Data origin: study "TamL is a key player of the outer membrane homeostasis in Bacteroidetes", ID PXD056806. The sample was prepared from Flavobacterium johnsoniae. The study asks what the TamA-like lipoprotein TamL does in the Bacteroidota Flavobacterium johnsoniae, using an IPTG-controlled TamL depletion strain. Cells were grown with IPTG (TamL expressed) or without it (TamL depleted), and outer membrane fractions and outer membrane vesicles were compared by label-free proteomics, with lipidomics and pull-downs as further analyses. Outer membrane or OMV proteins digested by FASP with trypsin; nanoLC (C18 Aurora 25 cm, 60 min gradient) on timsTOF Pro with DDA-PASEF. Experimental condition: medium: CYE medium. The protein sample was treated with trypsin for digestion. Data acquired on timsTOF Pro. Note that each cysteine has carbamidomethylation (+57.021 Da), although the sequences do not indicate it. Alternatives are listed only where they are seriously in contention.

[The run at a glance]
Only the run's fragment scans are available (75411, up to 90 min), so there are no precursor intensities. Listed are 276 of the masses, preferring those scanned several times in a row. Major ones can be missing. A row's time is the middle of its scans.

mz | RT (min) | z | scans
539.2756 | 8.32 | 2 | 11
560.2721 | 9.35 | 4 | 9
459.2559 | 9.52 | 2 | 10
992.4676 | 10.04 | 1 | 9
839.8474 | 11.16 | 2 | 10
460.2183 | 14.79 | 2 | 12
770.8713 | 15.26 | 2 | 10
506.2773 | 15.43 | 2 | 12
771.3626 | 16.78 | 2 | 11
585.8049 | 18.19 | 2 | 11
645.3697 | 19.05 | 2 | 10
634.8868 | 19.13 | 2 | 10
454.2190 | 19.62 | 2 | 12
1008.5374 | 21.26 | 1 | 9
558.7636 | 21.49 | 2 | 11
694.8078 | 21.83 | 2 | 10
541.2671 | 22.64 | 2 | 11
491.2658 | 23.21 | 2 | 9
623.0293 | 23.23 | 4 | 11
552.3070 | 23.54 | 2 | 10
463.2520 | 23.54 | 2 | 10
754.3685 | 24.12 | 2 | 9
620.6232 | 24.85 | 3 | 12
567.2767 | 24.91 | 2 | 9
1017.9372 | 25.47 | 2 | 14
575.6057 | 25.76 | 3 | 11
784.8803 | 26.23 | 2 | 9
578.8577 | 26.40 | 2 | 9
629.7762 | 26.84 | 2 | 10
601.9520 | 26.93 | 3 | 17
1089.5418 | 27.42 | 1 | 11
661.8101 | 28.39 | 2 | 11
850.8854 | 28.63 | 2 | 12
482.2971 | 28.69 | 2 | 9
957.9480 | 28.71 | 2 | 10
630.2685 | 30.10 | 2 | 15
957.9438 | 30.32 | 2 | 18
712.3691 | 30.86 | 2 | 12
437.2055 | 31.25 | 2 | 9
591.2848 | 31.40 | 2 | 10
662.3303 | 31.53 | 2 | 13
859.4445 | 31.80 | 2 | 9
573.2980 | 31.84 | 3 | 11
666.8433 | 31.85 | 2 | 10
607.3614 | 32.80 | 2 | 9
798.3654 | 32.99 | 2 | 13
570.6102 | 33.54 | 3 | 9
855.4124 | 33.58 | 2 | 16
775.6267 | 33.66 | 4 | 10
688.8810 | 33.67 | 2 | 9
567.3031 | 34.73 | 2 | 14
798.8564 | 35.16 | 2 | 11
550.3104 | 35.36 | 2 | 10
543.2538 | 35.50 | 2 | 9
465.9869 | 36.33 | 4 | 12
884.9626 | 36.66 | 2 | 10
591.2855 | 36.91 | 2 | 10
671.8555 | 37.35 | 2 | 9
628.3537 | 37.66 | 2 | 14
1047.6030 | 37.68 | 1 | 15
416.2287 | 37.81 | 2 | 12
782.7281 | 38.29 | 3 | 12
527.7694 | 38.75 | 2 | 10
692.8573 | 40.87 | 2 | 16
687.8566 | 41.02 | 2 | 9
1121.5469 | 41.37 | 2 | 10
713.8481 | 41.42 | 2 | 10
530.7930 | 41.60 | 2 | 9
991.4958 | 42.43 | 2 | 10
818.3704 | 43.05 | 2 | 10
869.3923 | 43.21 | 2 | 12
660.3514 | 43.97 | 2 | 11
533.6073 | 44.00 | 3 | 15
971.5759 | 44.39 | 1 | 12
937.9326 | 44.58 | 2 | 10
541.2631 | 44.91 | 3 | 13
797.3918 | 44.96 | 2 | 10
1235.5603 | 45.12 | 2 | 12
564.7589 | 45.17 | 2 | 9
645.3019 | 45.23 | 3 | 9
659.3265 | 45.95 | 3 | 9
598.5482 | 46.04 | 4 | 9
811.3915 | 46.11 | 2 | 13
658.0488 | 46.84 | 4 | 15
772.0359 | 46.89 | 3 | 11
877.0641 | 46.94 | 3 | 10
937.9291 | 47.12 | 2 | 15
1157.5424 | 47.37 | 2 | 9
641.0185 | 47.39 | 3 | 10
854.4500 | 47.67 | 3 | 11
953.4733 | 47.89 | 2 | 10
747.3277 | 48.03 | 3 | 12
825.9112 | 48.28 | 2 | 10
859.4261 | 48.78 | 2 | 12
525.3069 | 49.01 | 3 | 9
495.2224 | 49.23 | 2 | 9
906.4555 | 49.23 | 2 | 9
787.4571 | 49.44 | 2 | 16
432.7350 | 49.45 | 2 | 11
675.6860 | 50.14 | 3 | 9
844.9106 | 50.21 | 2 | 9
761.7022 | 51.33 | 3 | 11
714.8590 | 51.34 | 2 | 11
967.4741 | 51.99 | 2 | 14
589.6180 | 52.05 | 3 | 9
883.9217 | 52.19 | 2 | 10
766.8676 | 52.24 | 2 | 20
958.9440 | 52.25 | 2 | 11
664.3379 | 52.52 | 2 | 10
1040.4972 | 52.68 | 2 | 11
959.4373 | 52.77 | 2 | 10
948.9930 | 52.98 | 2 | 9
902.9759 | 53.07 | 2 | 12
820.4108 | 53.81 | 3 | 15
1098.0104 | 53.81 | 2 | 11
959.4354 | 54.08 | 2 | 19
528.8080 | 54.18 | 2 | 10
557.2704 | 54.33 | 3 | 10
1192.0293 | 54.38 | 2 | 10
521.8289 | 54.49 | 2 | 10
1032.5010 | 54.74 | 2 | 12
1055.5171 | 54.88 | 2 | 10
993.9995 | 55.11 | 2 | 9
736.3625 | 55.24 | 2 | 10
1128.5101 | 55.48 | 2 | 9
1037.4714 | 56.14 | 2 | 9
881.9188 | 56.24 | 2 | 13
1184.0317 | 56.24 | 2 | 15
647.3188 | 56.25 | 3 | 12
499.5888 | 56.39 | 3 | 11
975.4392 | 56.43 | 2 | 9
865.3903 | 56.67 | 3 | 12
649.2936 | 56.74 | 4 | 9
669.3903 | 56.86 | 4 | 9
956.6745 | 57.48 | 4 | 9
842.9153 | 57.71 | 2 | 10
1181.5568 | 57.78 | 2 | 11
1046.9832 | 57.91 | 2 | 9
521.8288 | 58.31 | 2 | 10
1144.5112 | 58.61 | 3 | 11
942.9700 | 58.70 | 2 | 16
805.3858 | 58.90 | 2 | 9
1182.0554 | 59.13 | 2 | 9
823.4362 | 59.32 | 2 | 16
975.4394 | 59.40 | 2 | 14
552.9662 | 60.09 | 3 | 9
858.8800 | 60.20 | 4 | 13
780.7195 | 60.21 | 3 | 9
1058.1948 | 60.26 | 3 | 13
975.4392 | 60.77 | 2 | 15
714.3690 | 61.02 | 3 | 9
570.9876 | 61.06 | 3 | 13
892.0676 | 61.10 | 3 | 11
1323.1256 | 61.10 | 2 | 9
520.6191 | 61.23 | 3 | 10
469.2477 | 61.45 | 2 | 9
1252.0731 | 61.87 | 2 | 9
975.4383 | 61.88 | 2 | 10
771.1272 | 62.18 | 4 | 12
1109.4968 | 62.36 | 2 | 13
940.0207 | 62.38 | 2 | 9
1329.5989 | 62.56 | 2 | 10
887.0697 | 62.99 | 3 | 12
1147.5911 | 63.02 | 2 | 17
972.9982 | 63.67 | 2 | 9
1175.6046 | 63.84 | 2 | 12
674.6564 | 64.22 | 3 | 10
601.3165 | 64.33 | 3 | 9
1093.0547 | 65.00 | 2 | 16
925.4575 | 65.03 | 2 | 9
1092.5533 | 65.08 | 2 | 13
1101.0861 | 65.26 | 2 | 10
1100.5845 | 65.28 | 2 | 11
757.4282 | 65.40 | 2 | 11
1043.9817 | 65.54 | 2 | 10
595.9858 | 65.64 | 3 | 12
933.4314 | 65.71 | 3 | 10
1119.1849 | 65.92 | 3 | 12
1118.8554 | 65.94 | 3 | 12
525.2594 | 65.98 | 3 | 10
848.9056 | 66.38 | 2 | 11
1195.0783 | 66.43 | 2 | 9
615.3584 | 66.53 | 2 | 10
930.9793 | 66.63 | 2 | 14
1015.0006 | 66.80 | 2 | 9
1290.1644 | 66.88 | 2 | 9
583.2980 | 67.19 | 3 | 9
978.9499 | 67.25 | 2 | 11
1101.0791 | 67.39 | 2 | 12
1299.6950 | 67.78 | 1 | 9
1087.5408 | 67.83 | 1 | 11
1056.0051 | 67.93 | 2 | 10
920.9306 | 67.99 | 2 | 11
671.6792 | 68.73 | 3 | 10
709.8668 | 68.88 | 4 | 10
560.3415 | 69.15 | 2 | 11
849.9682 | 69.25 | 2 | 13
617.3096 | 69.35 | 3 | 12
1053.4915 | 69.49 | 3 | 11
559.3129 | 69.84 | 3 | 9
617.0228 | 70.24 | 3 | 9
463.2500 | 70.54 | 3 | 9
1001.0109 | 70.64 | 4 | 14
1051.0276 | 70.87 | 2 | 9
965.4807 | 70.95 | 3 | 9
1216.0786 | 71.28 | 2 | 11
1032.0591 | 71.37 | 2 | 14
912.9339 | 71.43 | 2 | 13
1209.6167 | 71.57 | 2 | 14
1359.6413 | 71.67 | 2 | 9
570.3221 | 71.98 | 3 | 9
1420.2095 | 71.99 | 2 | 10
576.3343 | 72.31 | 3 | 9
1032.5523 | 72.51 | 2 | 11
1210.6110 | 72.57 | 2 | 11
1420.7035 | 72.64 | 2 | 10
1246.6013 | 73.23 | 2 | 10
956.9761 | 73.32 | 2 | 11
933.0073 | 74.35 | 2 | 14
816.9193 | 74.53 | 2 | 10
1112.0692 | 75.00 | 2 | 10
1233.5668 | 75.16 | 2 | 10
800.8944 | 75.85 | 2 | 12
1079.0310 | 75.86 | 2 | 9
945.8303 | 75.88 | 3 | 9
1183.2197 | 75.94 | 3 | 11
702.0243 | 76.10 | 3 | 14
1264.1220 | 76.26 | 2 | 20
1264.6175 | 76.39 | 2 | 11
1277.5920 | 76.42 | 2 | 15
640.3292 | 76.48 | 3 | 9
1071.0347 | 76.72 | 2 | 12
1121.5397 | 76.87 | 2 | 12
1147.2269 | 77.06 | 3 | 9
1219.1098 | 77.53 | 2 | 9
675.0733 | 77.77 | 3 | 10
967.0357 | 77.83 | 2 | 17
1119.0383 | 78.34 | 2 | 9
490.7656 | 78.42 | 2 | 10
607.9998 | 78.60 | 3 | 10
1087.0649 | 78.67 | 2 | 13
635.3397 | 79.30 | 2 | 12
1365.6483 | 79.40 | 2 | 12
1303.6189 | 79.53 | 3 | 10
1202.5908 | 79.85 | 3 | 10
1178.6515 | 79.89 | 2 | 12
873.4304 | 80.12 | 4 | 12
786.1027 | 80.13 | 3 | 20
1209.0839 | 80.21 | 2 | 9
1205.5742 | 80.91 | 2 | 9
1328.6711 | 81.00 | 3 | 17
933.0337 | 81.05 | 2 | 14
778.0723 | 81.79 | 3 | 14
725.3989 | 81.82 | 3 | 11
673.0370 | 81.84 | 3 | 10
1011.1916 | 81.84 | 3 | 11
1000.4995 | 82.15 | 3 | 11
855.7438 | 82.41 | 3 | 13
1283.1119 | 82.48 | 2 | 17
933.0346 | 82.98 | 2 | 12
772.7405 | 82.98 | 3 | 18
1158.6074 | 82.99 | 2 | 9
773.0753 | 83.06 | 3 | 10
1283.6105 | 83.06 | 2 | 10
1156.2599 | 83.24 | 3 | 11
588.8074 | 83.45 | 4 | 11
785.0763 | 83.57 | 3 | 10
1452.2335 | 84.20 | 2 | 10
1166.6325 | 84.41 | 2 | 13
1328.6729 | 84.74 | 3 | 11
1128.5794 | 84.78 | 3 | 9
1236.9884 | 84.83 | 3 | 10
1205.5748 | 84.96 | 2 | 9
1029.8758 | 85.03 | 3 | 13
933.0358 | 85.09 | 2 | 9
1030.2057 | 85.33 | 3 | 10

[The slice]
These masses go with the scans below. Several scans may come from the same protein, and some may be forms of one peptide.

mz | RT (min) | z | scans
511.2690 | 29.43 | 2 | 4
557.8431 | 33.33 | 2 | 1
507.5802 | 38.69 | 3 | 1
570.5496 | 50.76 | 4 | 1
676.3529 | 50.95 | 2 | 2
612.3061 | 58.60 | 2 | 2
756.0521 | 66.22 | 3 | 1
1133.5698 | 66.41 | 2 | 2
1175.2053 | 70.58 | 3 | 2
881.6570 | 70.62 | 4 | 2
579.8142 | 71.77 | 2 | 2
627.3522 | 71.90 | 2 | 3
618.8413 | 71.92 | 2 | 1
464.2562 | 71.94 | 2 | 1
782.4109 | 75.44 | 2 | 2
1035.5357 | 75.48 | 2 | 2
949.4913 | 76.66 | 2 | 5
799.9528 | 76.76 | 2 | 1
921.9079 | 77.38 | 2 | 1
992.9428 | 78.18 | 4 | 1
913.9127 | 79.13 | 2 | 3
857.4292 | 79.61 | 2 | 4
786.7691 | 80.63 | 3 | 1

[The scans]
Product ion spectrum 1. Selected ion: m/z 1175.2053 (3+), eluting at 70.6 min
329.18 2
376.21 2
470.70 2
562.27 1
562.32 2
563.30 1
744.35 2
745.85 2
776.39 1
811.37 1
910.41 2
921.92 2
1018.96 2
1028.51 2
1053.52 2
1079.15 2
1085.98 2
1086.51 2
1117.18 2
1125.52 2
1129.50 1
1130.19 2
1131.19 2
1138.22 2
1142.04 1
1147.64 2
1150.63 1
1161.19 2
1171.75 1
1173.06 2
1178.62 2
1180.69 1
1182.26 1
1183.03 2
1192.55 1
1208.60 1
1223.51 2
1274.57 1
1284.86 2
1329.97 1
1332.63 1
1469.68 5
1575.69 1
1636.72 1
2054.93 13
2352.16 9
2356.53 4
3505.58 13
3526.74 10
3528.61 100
Peptide call: HNSTEEIESITLDPDHAFPDNNASNNVWTAGK (confidence 90%)
Peak identities: y19 = 2054.93 | b13 = 1469.68 | b18²⁺ = 1018.96 | y17²⁺ = 921.92 | y4 = 376.21 | b8²⁺ = 470.70 | y14²⁺ = 744.35 | y22²⁺ = 1192.55 | b23²⁺ = 1274.57 | b7 = 811.37 | y21²⁺ = 1142.04

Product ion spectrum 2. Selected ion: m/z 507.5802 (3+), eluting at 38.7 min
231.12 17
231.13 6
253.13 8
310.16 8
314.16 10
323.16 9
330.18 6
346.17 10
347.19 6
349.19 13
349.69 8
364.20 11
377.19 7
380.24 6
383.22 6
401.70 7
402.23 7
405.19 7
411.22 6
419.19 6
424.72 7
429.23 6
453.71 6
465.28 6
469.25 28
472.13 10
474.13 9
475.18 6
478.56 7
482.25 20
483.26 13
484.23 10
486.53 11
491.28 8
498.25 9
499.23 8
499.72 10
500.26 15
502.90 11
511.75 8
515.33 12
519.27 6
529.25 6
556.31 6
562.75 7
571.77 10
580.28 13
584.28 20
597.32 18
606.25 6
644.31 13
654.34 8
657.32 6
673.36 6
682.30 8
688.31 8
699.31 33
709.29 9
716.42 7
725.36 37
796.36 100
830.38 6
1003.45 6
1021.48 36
Peptide call: AYKHPQPDDFFR (confidence 99%)
Peak identities: y6 = 796.36 | b6 = 725.36 | y8 = 1021.48 | y5 = 699.31 | y3 = 469.25 | y4 = 584.28 | b4-H2O = 482.25 | b5 = 597.32 | b4 = 500.26 | b3-NH3 = 346.17 | internal PDDF = 475.18 | y8-H2O = 1003.45 | y7-H2O²⁺ = 453.71

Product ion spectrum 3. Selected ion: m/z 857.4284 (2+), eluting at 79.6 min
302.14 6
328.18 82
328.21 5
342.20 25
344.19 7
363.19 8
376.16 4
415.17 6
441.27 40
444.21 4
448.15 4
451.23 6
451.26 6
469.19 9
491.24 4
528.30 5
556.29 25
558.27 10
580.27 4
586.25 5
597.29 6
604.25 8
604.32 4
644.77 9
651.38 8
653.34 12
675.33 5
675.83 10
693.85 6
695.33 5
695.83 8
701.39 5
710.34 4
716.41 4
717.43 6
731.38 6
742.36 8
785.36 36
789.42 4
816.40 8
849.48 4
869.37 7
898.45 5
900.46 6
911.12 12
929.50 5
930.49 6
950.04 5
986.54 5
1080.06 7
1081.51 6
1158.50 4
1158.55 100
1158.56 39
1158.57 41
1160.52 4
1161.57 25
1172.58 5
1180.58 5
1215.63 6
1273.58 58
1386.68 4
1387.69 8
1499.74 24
Peptide call: DVILDPYLGMFSTSR (confidence 99%)
Peak identities: b3 = 328.18 | y11 = 1273.58 | b4 = 441.27 | y10 = 1158.56 | y7 = 785.36 | internal ILD = 342.20 | b5 = 556.29 | y13 = 1499.74 | y3 = 363.19 | b7 = 816.40 | y5 = 597.29 | y12²⁺ = 693.85 | b8 = 929.50 | b9 = 986.54 | a5 = 528.30 | y8 = 898.45 | y6-H2O = 710.34 | y12 = 1386.68 | y5-NH3 = 580.27

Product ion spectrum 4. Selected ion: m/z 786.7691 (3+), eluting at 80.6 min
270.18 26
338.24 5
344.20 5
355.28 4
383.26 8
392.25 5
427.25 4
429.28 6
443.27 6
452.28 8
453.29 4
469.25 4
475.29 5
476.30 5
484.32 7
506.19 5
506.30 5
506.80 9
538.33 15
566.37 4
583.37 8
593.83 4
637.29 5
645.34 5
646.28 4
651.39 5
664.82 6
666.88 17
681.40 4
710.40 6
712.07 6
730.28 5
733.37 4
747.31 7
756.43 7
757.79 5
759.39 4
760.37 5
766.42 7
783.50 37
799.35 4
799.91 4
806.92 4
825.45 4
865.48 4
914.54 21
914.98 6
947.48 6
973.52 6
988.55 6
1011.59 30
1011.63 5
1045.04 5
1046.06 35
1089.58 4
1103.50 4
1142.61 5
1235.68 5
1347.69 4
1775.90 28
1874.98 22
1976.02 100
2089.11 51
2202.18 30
Peptide call: GVIITVENFDKMPMPIVLDVK (confidence 99%)
Peak identities: y17 = 1976.02 | y18 = 2089.11 | y7 = 783.50 | y19 = 2202.18 | y9 = 1011.59 | y15 = 1775.90 | b3 = 270.18 | y16 = 1874.98 | y8 = 914.54 | internal PIVLD = 538.33 | b4 = 383.26 | b6 = 583.37 | b5 = 484.32 | b9 = 973.52 | y18²⁺ = 1045.04 | y9²⁺ = 506.30 | y10 = 1142.61 | y7²⁺ = 392.25 | internal ENFD = 506.19 | internal PMPIVL = 651.39 | b12 = 1347.69

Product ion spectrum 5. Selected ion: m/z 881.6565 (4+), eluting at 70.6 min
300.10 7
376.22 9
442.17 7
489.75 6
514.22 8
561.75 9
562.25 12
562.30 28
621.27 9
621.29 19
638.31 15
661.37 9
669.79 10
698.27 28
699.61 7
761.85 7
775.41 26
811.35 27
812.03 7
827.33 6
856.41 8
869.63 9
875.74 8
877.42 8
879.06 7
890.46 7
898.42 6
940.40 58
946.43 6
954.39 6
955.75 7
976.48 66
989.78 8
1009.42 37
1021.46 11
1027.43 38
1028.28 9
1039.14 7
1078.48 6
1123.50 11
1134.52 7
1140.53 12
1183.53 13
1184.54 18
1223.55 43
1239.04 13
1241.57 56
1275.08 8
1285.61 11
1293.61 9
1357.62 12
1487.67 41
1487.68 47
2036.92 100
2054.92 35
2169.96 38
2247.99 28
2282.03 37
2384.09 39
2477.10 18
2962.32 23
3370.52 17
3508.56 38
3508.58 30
Same neutral mass as scan 1, at another charge and at about the same time. Recurring here: scan 1's b7, y4 and y19.
Peptide call: HNSTEEIESITLDPDHAFPDNNASNNVWTAGK (confidence 99%)
Peak identities: b18 = 2036.92 | y9 = 976.48 | b8 = 940.40 | b11 = 1241.57 | y14 = 1487.68 | b11-H2O = 1223.55 | y22 = 2384.09 | y20 = 2169.96 | b9 = 1027.43 | b9-H2O = 1009.42 | y19 = 2054.92 | b6 = 698.27 | y5 = 562.30 | b7 = 811.35 | y7 = 775.41 | b27 = 2962.32 | b11²⁺ = 621.29 | b22 = 2477.10 | y12²⁺ = 638.31 | b22²⁺ = 1239.04 | y22-H2O²⁺ = 1183.53 | b10-NH3²⁺ = 562.25 | b10 = 1140.53 | b10-NH3 = 1123.50 | y6 = 661.37 | y4 = 376.22 | b10-H2O²⁺ = 561.75 | b9²⁺ = 514.22 | b24³⁺ = 879.06

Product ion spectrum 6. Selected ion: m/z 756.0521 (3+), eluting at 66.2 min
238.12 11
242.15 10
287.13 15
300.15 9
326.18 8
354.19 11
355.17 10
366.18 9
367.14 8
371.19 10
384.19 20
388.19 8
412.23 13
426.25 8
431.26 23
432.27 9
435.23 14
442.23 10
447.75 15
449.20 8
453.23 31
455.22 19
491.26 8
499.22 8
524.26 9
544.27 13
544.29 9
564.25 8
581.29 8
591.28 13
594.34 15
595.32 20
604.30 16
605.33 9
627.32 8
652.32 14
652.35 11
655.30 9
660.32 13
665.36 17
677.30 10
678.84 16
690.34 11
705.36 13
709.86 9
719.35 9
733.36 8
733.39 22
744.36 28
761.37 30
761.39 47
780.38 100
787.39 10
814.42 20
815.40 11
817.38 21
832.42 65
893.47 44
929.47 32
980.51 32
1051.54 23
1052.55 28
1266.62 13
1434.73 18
Peptide call: QLEVYGAAPASQASIDAYVNAK (confidence 99%)
Peak identities: y7 = 780.38 | b8 = 832.42 | b7 = 761.39 | y8 = 893.47 | y9 = 980.51 | b9 = 929.47 | b4-NH3 = 453.23 | b7-NH3 = 744.36 | y10 isotope = 1052.55 | y4 = 431.26 | y10 = 1051.54 | internal PASQ = 384.19 | b8-H2O = 814.42 | internal PASQA = 455.22 | y14 = 1434.73 | y6 = 665.36 | internal ASQ = 287.13 | y5 = 594.34 | y12 = 1266.62 | b8-NH3 = 815.40 | b6 = 690.34 | b3 = 371.19 | b2 = 242.15 | y11-H2O²⁺ = 581.29 | internal EVYG = 449.20

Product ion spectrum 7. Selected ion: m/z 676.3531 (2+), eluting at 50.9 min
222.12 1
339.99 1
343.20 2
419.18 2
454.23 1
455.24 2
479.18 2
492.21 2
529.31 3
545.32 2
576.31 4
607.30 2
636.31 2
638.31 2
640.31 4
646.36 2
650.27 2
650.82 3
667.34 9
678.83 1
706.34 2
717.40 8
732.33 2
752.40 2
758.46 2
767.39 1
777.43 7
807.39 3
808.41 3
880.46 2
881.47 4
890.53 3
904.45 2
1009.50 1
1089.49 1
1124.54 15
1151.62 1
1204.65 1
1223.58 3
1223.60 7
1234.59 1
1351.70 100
Peptide call: KVDEYATALWR (confidence 99%)
Peak identities: prec = 1351.70 | y9 = 1124.54 | prec-H2O²⁺ = 667.34 | y6 = 717.40 | y10 = 1223.60 | b7 = 807.39 | b3 = 343.20 | y4 = 545.32 | internal DEYA = 479.18 | y5 = 646.36 | b6 = 706.34 | y7 = 880.46 | y8 = 1009.50 | b4-H2O = 454.23

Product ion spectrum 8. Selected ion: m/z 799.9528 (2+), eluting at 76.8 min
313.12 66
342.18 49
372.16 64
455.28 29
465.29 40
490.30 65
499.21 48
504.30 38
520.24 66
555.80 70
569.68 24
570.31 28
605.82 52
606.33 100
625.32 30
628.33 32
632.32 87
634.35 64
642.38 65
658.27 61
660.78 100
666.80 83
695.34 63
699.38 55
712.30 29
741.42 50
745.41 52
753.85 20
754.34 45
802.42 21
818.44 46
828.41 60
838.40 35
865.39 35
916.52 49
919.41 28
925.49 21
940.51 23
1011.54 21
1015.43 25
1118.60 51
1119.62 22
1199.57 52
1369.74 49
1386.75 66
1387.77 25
Peptide call: LVEITNALLEIENK (confidence 90%)
Peak identities: y5 = 632.32 | y12 = 1386.75 | y6 = 745.41 | b7 = 741.42 | y12-NH3 = 1369.74 | b4 = 455.28

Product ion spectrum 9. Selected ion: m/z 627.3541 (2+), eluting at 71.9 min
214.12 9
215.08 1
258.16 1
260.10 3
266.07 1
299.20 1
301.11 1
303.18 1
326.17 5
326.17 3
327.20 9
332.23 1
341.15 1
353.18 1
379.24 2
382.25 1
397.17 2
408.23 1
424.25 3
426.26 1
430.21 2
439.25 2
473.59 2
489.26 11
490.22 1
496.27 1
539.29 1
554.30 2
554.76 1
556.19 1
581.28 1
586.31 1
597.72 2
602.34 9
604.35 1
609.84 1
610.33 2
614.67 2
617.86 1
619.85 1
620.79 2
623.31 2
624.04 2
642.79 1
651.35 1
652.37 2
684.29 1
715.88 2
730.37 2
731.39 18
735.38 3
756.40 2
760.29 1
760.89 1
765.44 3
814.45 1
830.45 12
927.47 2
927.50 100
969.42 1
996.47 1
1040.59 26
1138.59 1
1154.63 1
Peptide call: VNLPVEIWQR (confidence 99%)
Peak identities: y7 = 927.50 | y8 = 1040.59 | y5 = 731.39 | y6 = 830.45 | y3 = 489.26 | b2 = 214.12 | b3 = 327.20 | y4 = 602.34 | internal PVE = 326.17 | b4 = 424.25 | b7 = 765.44 | internal LPVE = 439.25 | b6 = 652.37 | y2 = 303.18 | y9 = 1154.63 | a3 = 299.20

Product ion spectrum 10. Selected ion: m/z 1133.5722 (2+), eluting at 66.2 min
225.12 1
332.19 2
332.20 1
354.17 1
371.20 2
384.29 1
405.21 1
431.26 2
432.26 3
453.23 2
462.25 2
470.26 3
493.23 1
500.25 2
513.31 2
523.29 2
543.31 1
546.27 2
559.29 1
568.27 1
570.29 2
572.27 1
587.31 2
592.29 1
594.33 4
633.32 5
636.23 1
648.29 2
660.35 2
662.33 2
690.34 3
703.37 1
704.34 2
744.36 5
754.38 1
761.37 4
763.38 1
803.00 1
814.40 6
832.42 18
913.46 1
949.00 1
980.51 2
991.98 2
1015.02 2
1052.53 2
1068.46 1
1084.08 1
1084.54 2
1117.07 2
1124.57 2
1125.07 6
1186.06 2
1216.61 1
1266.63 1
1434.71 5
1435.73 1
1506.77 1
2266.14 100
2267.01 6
The same neutral mass as scan 6, at another charge and at about the same time. The peaks in common include that scan's b6, b7, b8, y4, y5, y9, y12 and y14.
Peptide call: QLEVYGAAPASQASIDAYVNAK (confidence 99%)
Peak identities: prec = 2266.14 | b8 = 832.42 | prec-NH3²⁺ = 1125.07 | b8-H2O = 814.40 | b7-NH3 = 744.36 | y14 = 1434.71 | b5 = 633.32 | y5 = 594.33 | b7 = 761.37 | b4 = 470.26 | b6 = 690.34 | b3 = 371.20 | b4-NH3 = 453.23 | prec-H2O²⁺ = 1124.57 | y4 = 431.26 | y9 = 980.51 | y3 = 332.20 | b3-NH3 = 354.17 | b2-NH3 = 225.12 | y12 = 1266.63

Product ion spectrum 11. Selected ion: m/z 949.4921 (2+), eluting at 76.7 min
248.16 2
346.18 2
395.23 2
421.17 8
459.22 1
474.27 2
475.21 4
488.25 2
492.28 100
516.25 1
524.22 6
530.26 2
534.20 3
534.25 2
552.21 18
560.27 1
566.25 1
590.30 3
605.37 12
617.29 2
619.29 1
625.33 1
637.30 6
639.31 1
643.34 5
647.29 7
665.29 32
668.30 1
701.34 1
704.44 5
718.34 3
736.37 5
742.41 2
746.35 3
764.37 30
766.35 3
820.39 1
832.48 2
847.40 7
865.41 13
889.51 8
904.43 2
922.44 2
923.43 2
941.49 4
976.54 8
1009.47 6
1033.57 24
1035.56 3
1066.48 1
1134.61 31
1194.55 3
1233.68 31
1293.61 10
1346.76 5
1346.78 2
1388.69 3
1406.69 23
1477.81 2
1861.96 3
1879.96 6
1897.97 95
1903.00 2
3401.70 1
Peptide call: TGFDMIVTGSGQVIPFTK (confidence 99%)
Peak identities: y4 = 492.28 | prec = 1897.97 | b6 = 665.29 | y11 = 1134.61 | y12 = 1233.68 | b7 = 764.37 | y10 = 1033.57 | b14 = 1406.69 | b5 = 552.21 | b8 = 865.41 | y5 = 605.37 | b13 = 1293.61 | y8 = 889.51 | b4 = 421.17 | y9 = 976.54 | b6-H2O = 647.29 | b8-H2O = 847.40 | b10 = 1009.47 | a6 = 637.30 | a5 = 524.22 | a7 = 736.37 | y6 = 704.44 | y13 = 1346.76 | b7-H2O = 746.35 | b5-H2O = 534.20 | b14-H2O = 1388.69 | b12 = 1194.55 | b9-H2O = 904.43 | b9 isotope = 923.43 | y14 = 1477.81 | y4-H2O = 474.27 | internal PFT = 346.18 | b9 = 922.44 | y3 = 395.23 | y2 = 248.16 | b11 = 1066.48

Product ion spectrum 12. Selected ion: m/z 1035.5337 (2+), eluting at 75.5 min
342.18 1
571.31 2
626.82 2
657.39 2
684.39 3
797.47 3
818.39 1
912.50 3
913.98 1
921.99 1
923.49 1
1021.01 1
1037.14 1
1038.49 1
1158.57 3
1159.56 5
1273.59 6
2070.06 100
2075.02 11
Compared with scan 3, the neutral mass is about 356.21 Da heavier. Recurring here: scan 3's y10 and y11. Moved by the same mass: scan 3's b3 to 684.39 (b6 here), b4 to 797.47 (b7 here), b5 to 912.50 (b8 here).
Peptide call: VEKDVILDPYLGMFSTSR (confidence 60%)
Peak identities: prec = 2070.06 | y11 = 1273.59 | b7 = 797.47 | b8 = 912.50 | b6 = 684.39 | y10 = 1158.57 | b5 = 571.31

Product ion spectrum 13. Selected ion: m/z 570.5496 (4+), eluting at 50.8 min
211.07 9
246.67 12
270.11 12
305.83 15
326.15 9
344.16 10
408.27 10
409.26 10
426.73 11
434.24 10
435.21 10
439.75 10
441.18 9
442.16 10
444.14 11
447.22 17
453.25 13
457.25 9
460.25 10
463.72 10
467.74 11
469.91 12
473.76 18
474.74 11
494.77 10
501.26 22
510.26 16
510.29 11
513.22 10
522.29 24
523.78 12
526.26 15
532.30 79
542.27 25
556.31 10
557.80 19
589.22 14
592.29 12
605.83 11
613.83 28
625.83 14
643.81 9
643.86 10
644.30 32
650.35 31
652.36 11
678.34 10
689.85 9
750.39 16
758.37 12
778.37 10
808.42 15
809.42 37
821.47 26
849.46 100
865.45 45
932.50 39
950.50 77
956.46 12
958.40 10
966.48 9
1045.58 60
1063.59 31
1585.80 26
Peptide call: KLHEQNVTLYSTGGTQDFIK (confidence 99%)
Peak identities: b7 = 849.46 | b9²⁺ = 532.30 | b8 = 950.50 | b9-H2O = 1045.58 | y8 = 865.45 | b8-H2O = 932.50 | b9 = 1063.59 | y5 = 650.35 | b10²⁺ = 613.83 | y4 = 522.29 | b6 = 750.39 | b14³⁺ = 510.26 | y7 = 808.42 | b9-NH3²⁺ = 523.78 | y9-H2O²⁺ = 474.74 | internal GGTQ = 344.16 | y9 = 966.48

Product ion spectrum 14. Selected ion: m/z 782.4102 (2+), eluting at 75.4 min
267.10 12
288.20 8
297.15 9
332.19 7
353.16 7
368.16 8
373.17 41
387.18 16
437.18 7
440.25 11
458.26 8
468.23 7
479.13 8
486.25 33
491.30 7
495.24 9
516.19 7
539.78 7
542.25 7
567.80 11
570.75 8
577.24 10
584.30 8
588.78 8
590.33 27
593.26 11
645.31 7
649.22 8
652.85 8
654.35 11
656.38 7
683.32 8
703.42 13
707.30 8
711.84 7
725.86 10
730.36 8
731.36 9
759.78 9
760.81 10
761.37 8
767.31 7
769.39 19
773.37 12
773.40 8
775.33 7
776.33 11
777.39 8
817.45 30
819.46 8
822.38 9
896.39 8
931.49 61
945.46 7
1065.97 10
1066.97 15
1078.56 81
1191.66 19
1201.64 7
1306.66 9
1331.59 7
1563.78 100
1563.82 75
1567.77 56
Peptide call: ASVDLFNNITNSLR (confidence 99%)
Peak identities: y9 = 1078.56 | prec = 1563.82 | y8 = 931.49 | b4 = 373.17 | b5 = 486.25 | y7 = 817.45 | y5 = 590.33 | y10 = 1191.66 | y6 = 703.42 | y11 = 1306.66 | y2 = 288.20 | prec-H2O²⁺ = 773.40 | a5 = 458.26 | y9²⁺ = 539.78

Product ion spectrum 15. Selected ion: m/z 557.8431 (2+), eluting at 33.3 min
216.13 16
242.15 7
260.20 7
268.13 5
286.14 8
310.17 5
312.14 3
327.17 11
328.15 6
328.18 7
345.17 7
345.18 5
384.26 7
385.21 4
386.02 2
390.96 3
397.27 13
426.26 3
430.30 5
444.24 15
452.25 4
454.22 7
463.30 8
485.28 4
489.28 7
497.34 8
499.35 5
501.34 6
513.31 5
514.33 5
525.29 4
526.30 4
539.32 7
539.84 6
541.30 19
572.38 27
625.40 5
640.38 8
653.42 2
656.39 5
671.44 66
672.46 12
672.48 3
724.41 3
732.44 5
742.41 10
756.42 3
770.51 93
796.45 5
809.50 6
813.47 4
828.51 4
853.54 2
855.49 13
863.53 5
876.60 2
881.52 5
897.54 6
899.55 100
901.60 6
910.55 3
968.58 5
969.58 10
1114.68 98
Peptide call: SKEVVAAGLIK (confidence 99%)
Peak identities: y9 = 899.55 | prec = 1114.68 | y8 = 770.51 | y7 = 671.44 | y6 = 572.38 | b4 = 444.24 | b9 = 855.49 | b3-H2O = 327.17 | b8 = 742.41 | y2 = 260.20 | internal VAA = 242.15 | b3-NH3 = 328.15 | y5 = 501.34 | y4 = 430.30 | b10 = 968.58 | y10²⁺ = 514.33 | b3 = 345.18

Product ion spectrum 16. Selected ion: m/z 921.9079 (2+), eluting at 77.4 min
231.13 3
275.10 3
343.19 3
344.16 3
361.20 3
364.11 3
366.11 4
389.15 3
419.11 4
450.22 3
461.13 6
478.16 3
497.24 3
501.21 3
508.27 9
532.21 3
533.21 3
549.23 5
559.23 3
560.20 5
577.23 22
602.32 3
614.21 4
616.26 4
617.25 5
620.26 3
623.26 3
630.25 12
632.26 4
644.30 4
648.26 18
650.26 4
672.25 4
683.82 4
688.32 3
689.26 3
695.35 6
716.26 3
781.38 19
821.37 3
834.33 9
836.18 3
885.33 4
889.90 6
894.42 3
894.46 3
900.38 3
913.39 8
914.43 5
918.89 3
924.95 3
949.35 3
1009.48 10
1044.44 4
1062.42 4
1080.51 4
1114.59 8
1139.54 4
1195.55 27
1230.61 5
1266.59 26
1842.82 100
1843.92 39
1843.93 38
Peptide call: SM(+15.99)ENVAGEDLSWFWR (confidence 99%)
Peak identities: prec = 1842.82 | y9 = 1195.55 | y10 = 1266.59 | b5 = 577.23 | y5 = 781.38 | b6 = 648.26 | b6-H2O = 630.25 | y7 = 1009.48 | y3 = 508.27 | b8 = 834.33 | prec-NH3²⁺ = 913.39 | b4-NH3 = 461.13 | a5 = 549.23 | b5-NH3 = 560.20 | b10-H2O = 1044.44 | b3 = 364.11 | b9 = 949.35 | b4 = 478.16 | y6 = 894.46 | y2 = 361.20 | b5-H2O = 559.23

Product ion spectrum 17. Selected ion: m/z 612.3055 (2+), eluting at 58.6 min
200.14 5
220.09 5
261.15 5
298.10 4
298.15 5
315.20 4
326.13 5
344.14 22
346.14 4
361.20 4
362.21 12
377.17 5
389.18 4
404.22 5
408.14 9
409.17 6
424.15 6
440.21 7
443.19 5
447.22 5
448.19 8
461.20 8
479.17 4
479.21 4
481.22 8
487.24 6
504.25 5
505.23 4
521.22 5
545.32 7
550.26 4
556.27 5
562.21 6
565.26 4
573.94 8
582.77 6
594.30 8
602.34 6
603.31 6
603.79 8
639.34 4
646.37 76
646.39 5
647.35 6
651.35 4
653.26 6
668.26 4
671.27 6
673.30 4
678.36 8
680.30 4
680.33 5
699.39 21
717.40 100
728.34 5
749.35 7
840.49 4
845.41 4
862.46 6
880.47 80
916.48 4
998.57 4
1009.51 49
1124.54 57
Relative to scan 7, this peptide measures about 128.10 Da lighter. Shared peaks include scan 7's y4, y5, y6, y7, y8 and y9.
Peptide call: VDEYATALWR (confidence 99%)
Peak identities: y6 = 717.40 | y7 = 880.47 | y5 = 646.37 | y9 = 1124.54 | y8 = 1009.51 | b3 = 344.14 | y6-H2O = 699.39 | internal DEY = 408.14 | prec-NH3²⁺ = 603.79 | y4 = 545.32 | y7-H2O = 862.46 | prec-H2O²⁺ = 603.31 | b3-H2O = 326.13 | b8-H2O = 845.41 | y2 = 361.20

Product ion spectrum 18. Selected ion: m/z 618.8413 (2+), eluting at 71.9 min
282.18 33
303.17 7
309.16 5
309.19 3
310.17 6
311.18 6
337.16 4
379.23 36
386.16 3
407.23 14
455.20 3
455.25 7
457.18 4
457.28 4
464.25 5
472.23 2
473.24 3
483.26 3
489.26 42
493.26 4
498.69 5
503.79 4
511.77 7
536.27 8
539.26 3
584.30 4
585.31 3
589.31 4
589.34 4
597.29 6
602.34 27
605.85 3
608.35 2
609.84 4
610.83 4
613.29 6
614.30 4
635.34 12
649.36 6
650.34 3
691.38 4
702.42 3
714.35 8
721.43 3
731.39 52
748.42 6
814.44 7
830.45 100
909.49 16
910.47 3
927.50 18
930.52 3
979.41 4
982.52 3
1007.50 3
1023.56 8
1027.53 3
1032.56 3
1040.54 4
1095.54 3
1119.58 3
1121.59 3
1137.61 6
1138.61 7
Compared with scan 9, the neutral mass is about 17.03 Da lighter. The peaks in common include that scan's y2, y3, y4, y5, y6 and y7. Shifted by that mass: that scan's b4 to 407.23, b6 to 635.34, b7 to 748.42, y9 to 1137.61.
Peptide call: VN(-17.03)LPVEIWQR (confidence 60%)
Peak identities: y6 = 830.45 | y5 = 731.39 | y3 = 489.26 | a4 = 379.23 | a3 = 282.18 | y4 = 602.34 | y7 = 927.50 | y7-H2O = 909.49 | b4 = 407.23 | b6 = 635.34 | y5-NH3 = 714.35 | y8-NH3 = 1023.56 | y9 isotope = 1138.61 | y2 = 303.17 | y7-H2O²⁺ = 455.25 | y9 = 1137.61 | b7 = 748.42 | y7²⁺ = 464.25 | prec-H2O²⁺ = 609.84 | y9-H2O = 1119.58 | y4-NH3 = 585.31 | y7-NH3 = 910.47 | y3-NH3 = 472.23

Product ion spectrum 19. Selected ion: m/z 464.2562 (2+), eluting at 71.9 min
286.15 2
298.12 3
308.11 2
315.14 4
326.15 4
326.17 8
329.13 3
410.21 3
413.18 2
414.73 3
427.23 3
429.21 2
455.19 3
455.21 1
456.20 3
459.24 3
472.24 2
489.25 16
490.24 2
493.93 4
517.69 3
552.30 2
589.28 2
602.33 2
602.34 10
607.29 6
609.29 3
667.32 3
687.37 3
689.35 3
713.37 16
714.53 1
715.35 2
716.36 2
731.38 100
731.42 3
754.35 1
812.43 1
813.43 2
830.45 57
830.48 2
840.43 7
Relative to scan 9, the neutral mass is about 326.20 Da lighter. Shared peaks include that scan's y3, y4, y5 and y6. Shifted by that mass: scan 9's b6 to 326.17 (b3 here).
Peptide call: PVEIWQR (confidence 98%)
Peak identities: y5 = 731.38 | y6 = 830.45 | y5-H2O = 713.37 | y3 = 489.25 | y4 = 602.34 | b3 = 326.17 | internal WQ = 315.14 | y2-NH3 = 286.15 | internal EIW = 429.21

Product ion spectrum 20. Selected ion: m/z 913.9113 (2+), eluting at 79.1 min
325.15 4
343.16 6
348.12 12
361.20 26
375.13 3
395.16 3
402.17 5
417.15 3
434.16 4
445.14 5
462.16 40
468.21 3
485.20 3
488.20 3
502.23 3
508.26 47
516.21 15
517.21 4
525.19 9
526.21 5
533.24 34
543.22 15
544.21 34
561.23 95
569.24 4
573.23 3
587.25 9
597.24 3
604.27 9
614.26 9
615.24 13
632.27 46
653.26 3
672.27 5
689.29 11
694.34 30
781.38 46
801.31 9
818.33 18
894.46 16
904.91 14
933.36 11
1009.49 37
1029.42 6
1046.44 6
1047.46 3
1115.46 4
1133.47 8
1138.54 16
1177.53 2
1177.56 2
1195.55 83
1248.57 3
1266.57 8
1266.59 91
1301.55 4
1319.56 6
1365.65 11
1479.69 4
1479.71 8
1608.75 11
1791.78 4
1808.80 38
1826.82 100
Against scan 16, this peptide measures about 15.99 Da lighter. The peaks in common include that scan's y2, y3, y5, y6, y7, y9 and y10. Shifted by that mass: scan 16's b3 to 348.12, b4 to 462.16, b5 to 561.23, b6 to 632.27, b8 to 818.33.
Peptide call: SMENVAGEDLSWFWR (confidence 99%)
Peak identities: prec = 1826.82 | b5 = 561.23 | y10 = 1266.59 | y9 = 1195.55 | y3 = 508.26 | b6 = 632.27 | y5 = 781.38 | b4 = 462.16 | y7 = 1009.49 | b5-NH3 = 544.21 | a5 = 533.24 | y4 = 694.34 | y2 = 361.20 | b8 = 818.33 | y8 = 1138.54 | y6 = 894.46 | b5-H2O = 543.22 | prec-H2O²⁺ = 904.91 | b6-NH3 = 615.24 | b3 = 348.12 | y11 = 1365.65 | b7 = 689.29 | b9 = 933.36 | y13 = 1608.75 | a6 = 604.27 | b8-NH3 = 801.31 | b6-H2O = 614.26 | b11 = 1133.47 | y12 = 1479.71 | b10-NH3 = 1029.42 | b12 = 1319.56 | internal ENV = 343.16 | b10 = 1046.44 | b7-NH3 = 672.27 | b4-NH3 = 445.14 | internal ENV-H2O = 325.15 | b11-H2O = 1115.46 | b12-H2O = 1301.55 | internal MEN = 375.13 | y10-H2O = 1248.57 | internal DLSW = 502.23

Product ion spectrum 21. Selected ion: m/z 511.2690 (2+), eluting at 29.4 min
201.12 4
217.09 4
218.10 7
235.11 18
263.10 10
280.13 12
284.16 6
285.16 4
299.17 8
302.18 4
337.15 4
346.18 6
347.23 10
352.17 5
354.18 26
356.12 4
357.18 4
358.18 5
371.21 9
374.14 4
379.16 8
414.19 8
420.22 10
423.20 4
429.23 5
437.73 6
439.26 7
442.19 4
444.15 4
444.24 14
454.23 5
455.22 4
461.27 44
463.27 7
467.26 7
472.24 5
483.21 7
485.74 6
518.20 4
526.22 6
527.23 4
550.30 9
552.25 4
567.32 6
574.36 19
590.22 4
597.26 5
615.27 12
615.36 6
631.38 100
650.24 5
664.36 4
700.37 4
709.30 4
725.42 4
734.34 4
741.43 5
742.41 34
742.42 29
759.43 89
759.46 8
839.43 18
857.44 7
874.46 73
Peptide call: FDQGINSIK (confidence 99%)
Peak identities: y6 = 631.38 | y7 = 759.43 | y8 = 874.46 | y4 = 461.27 | y7-NH3 = 742.41 | y5 = 574.36 | a2 = 235.11 | y4-NH3 = 444.24 | b2 = 263.10 | y3 = 347.23 | y7-H2O²⁺ = 371.21 | internal QGI = 299.17 | y8-NH3 = 857.44 | y8²⁺ = 437.73 | y7-H2O = 741.43 | y8-NH3²⁺ = 429.23 | internal GIN = 285.16 | b3-NH3 = 374.14 | internal SI = 201.12

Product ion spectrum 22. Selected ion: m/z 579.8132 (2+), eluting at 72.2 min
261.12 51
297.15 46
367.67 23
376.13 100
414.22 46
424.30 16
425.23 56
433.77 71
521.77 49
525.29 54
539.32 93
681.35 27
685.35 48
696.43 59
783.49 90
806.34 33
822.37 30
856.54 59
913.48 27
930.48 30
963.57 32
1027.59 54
Peptide call: MPM(+15.99)PIVLDVK (confidence 85%) / M(+15.99)PMPIVLDVK (confidence 5%)
The fragments leave the site open.
Peak identities, assuming the first: b3 = 376.13 | y7 = 783.49 | y9 = 1027.59 | b6 = 685.35

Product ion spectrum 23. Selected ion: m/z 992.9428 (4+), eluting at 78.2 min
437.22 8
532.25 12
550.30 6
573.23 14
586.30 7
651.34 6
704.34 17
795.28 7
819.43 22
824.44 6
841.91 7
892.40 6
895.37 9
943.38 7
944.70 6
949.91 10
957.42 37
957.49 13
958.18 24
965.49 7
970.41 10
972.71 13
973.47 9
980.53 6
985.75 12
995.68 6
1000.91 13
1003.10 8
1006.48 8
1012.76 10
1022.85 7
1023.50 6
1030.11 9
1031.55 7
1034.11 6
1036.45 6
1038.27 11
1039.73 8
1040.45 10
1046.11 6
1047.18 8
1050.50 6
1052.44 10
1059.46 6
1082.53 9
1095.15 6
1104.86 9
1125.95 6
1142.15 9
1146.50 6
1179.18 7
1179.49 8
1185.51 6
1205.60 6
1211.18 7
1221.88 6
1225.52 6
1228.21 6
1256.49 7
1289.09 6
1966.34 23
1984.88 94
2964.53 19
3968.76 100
Peptide call: AAFQNGVFESNDDNCLMHHLDFPFNDNPATLDFR (confidence 60%)
Peak identities: prec = 3968.76 | prec²⁺ = 1984.88 | y32⁴⁺ = 957.42 | b5 = 532.25 | b26³⁺ = 1012.76 | y3 = 437.22 | y4 = 550.30 | y5 = 651.34 | y29³⁺ = 1146.50

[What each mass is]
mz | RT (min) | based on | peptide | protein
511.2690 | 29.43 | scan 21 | FDQGINSIK | Aminopeptidase N-like protein peptidase family M1 (A5FEB2)
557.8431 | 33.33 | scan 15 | SKEVVAAGLIK | Xaa-Pro aminopeptidase (A0A1M5KY96)
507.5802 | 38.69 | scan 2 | AYKHPQPDDFFR | Aminopeptidase N-like protein peptidase family M1 (A5FEB2)
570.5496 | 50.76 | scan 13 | KLHEQNVTLYSTGGTQDFIK | purH
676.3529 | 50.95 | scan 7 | KVDEYATALWR | Starch-binding associating with outer membrane (A0A1M5IBU1)
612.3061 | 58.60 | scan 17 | VDEYATALWR | Starch-binding associating with outer membrane (A0A1M5IBU1)
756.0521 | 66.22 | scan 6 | QLEVYGAAPASQASIDAYVNAK | Starch-binding associating with outer membrane (A0A1M5IBU1)
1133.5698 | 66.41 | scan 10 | QLEVYGAAPASQASIDAYVNAK | Starch-binding associating with outer membrane (A0A1M5IBU1)
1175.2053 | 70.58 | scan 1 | HNSTEEIESITLDPDHAFPDNNASNNVWTAGK | Aminopeptidase N-like protein peptidase family M1 (A5FEB2)
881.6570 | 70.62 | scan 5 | HNSTEEIESITLDPDHAFPDNNASNNVWTAGK | Aminopeptidase N-like protein peptidase family M1 (A5FEB2)
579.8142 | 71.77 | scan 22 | MPM(+15.99)PIVLDVK (site uncertain) | Aminopeptidase N-like protein peptidase family M1 (A5FEB2)
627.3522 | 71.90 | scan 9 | VNLPVEIWQR | Aminopeptidase N-like protein peptidase family M1 (A5FEB2)
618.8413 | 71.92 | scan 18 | VN(-17.03)LPVEIWQR (uncertain) | Aminopeptidase N-like protein peptidase family M1 (A5FEB2), if the peptide is right
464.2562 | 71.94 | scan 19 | PVEIWQR | Aminopeptidase N-like protein peptidase family M1 (A5FEB2)
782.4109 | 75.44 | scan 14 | ASVDLFNNITNSLR | Xaa-Pro aminopeptidase (A0A1M5KY96)
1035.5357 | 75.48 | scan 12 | VEKDVILDPYLGMFSTSR (uncertain) | Aminopeptidase N-like protein peptidase family M1 (A5FEB2), if the peptide is right
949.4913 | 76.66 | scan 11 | TGFDMIVTGSGQVIPFTK | Aminopeptidase N-like protein peptidase family M1 (A5FEB2)
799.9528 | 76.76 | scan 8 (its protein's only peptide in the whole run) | LVEITNALLEIENK | DUF1810 domain-containing protein (A5FDY2) (rests on one peptide)
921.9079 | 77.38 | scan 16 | SM(+15.99)ENVAGEDLSWFWR | Aminopeptidase N-like protein peptidase family M1 (A5FEB2)
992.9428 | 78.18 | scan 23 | AAFQNGVFESNDDNCLMHHLDFPFNDNPATLDFR (uncertain) | Starch-binding associating with outer membrane (A0A1M5IBU1), if the peptide is right
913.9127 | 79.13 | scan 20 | SMENVAGEDLSWFWR | Aminopeptidase N-like protein peptidase family M1 (A5FEB2)
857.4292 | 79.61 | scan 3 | DVILDPYLGMFSTSR | Aminopeptidase N-like protein peptidase family M1 (A5FEB2)
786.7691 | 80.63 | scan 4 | GVIITVENFDKMPMPIVLDVK | Aminopeptidase N-like protein peptidase family M1 (A5FEB2)

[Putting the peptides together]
- Scans 1, 2, 3, 4, 5, 9, 11, 16, 19, 20, 21 and 22: 10 peptides of Aminopeptidase N-like protein peptidase family M1 (Fjoh_3437, A5FEB2). These scans cover residues 537-563, 572-580, 589-609, 618-627, 635-666, 672-686 and 738-755 of its 756 residues. Scans 12 and 18 may belong here too.
- Scans 6, 7, 10 and 17: 3 peptides of Starch-binding associating with outer membrane (SAMN05444388_10230, A0A1M5IBU1). These scans cover residues 85-95 and 392-413 of its 505 residues. Scan 23 may belong here too.
- Scans 14 and 15: 2 peptides of Xaa-Pro aminopeptidase (SAMN05444388_103261, A0A1M5KY96). These scans cover residues 190-203 and 347-357 of its 467 residues.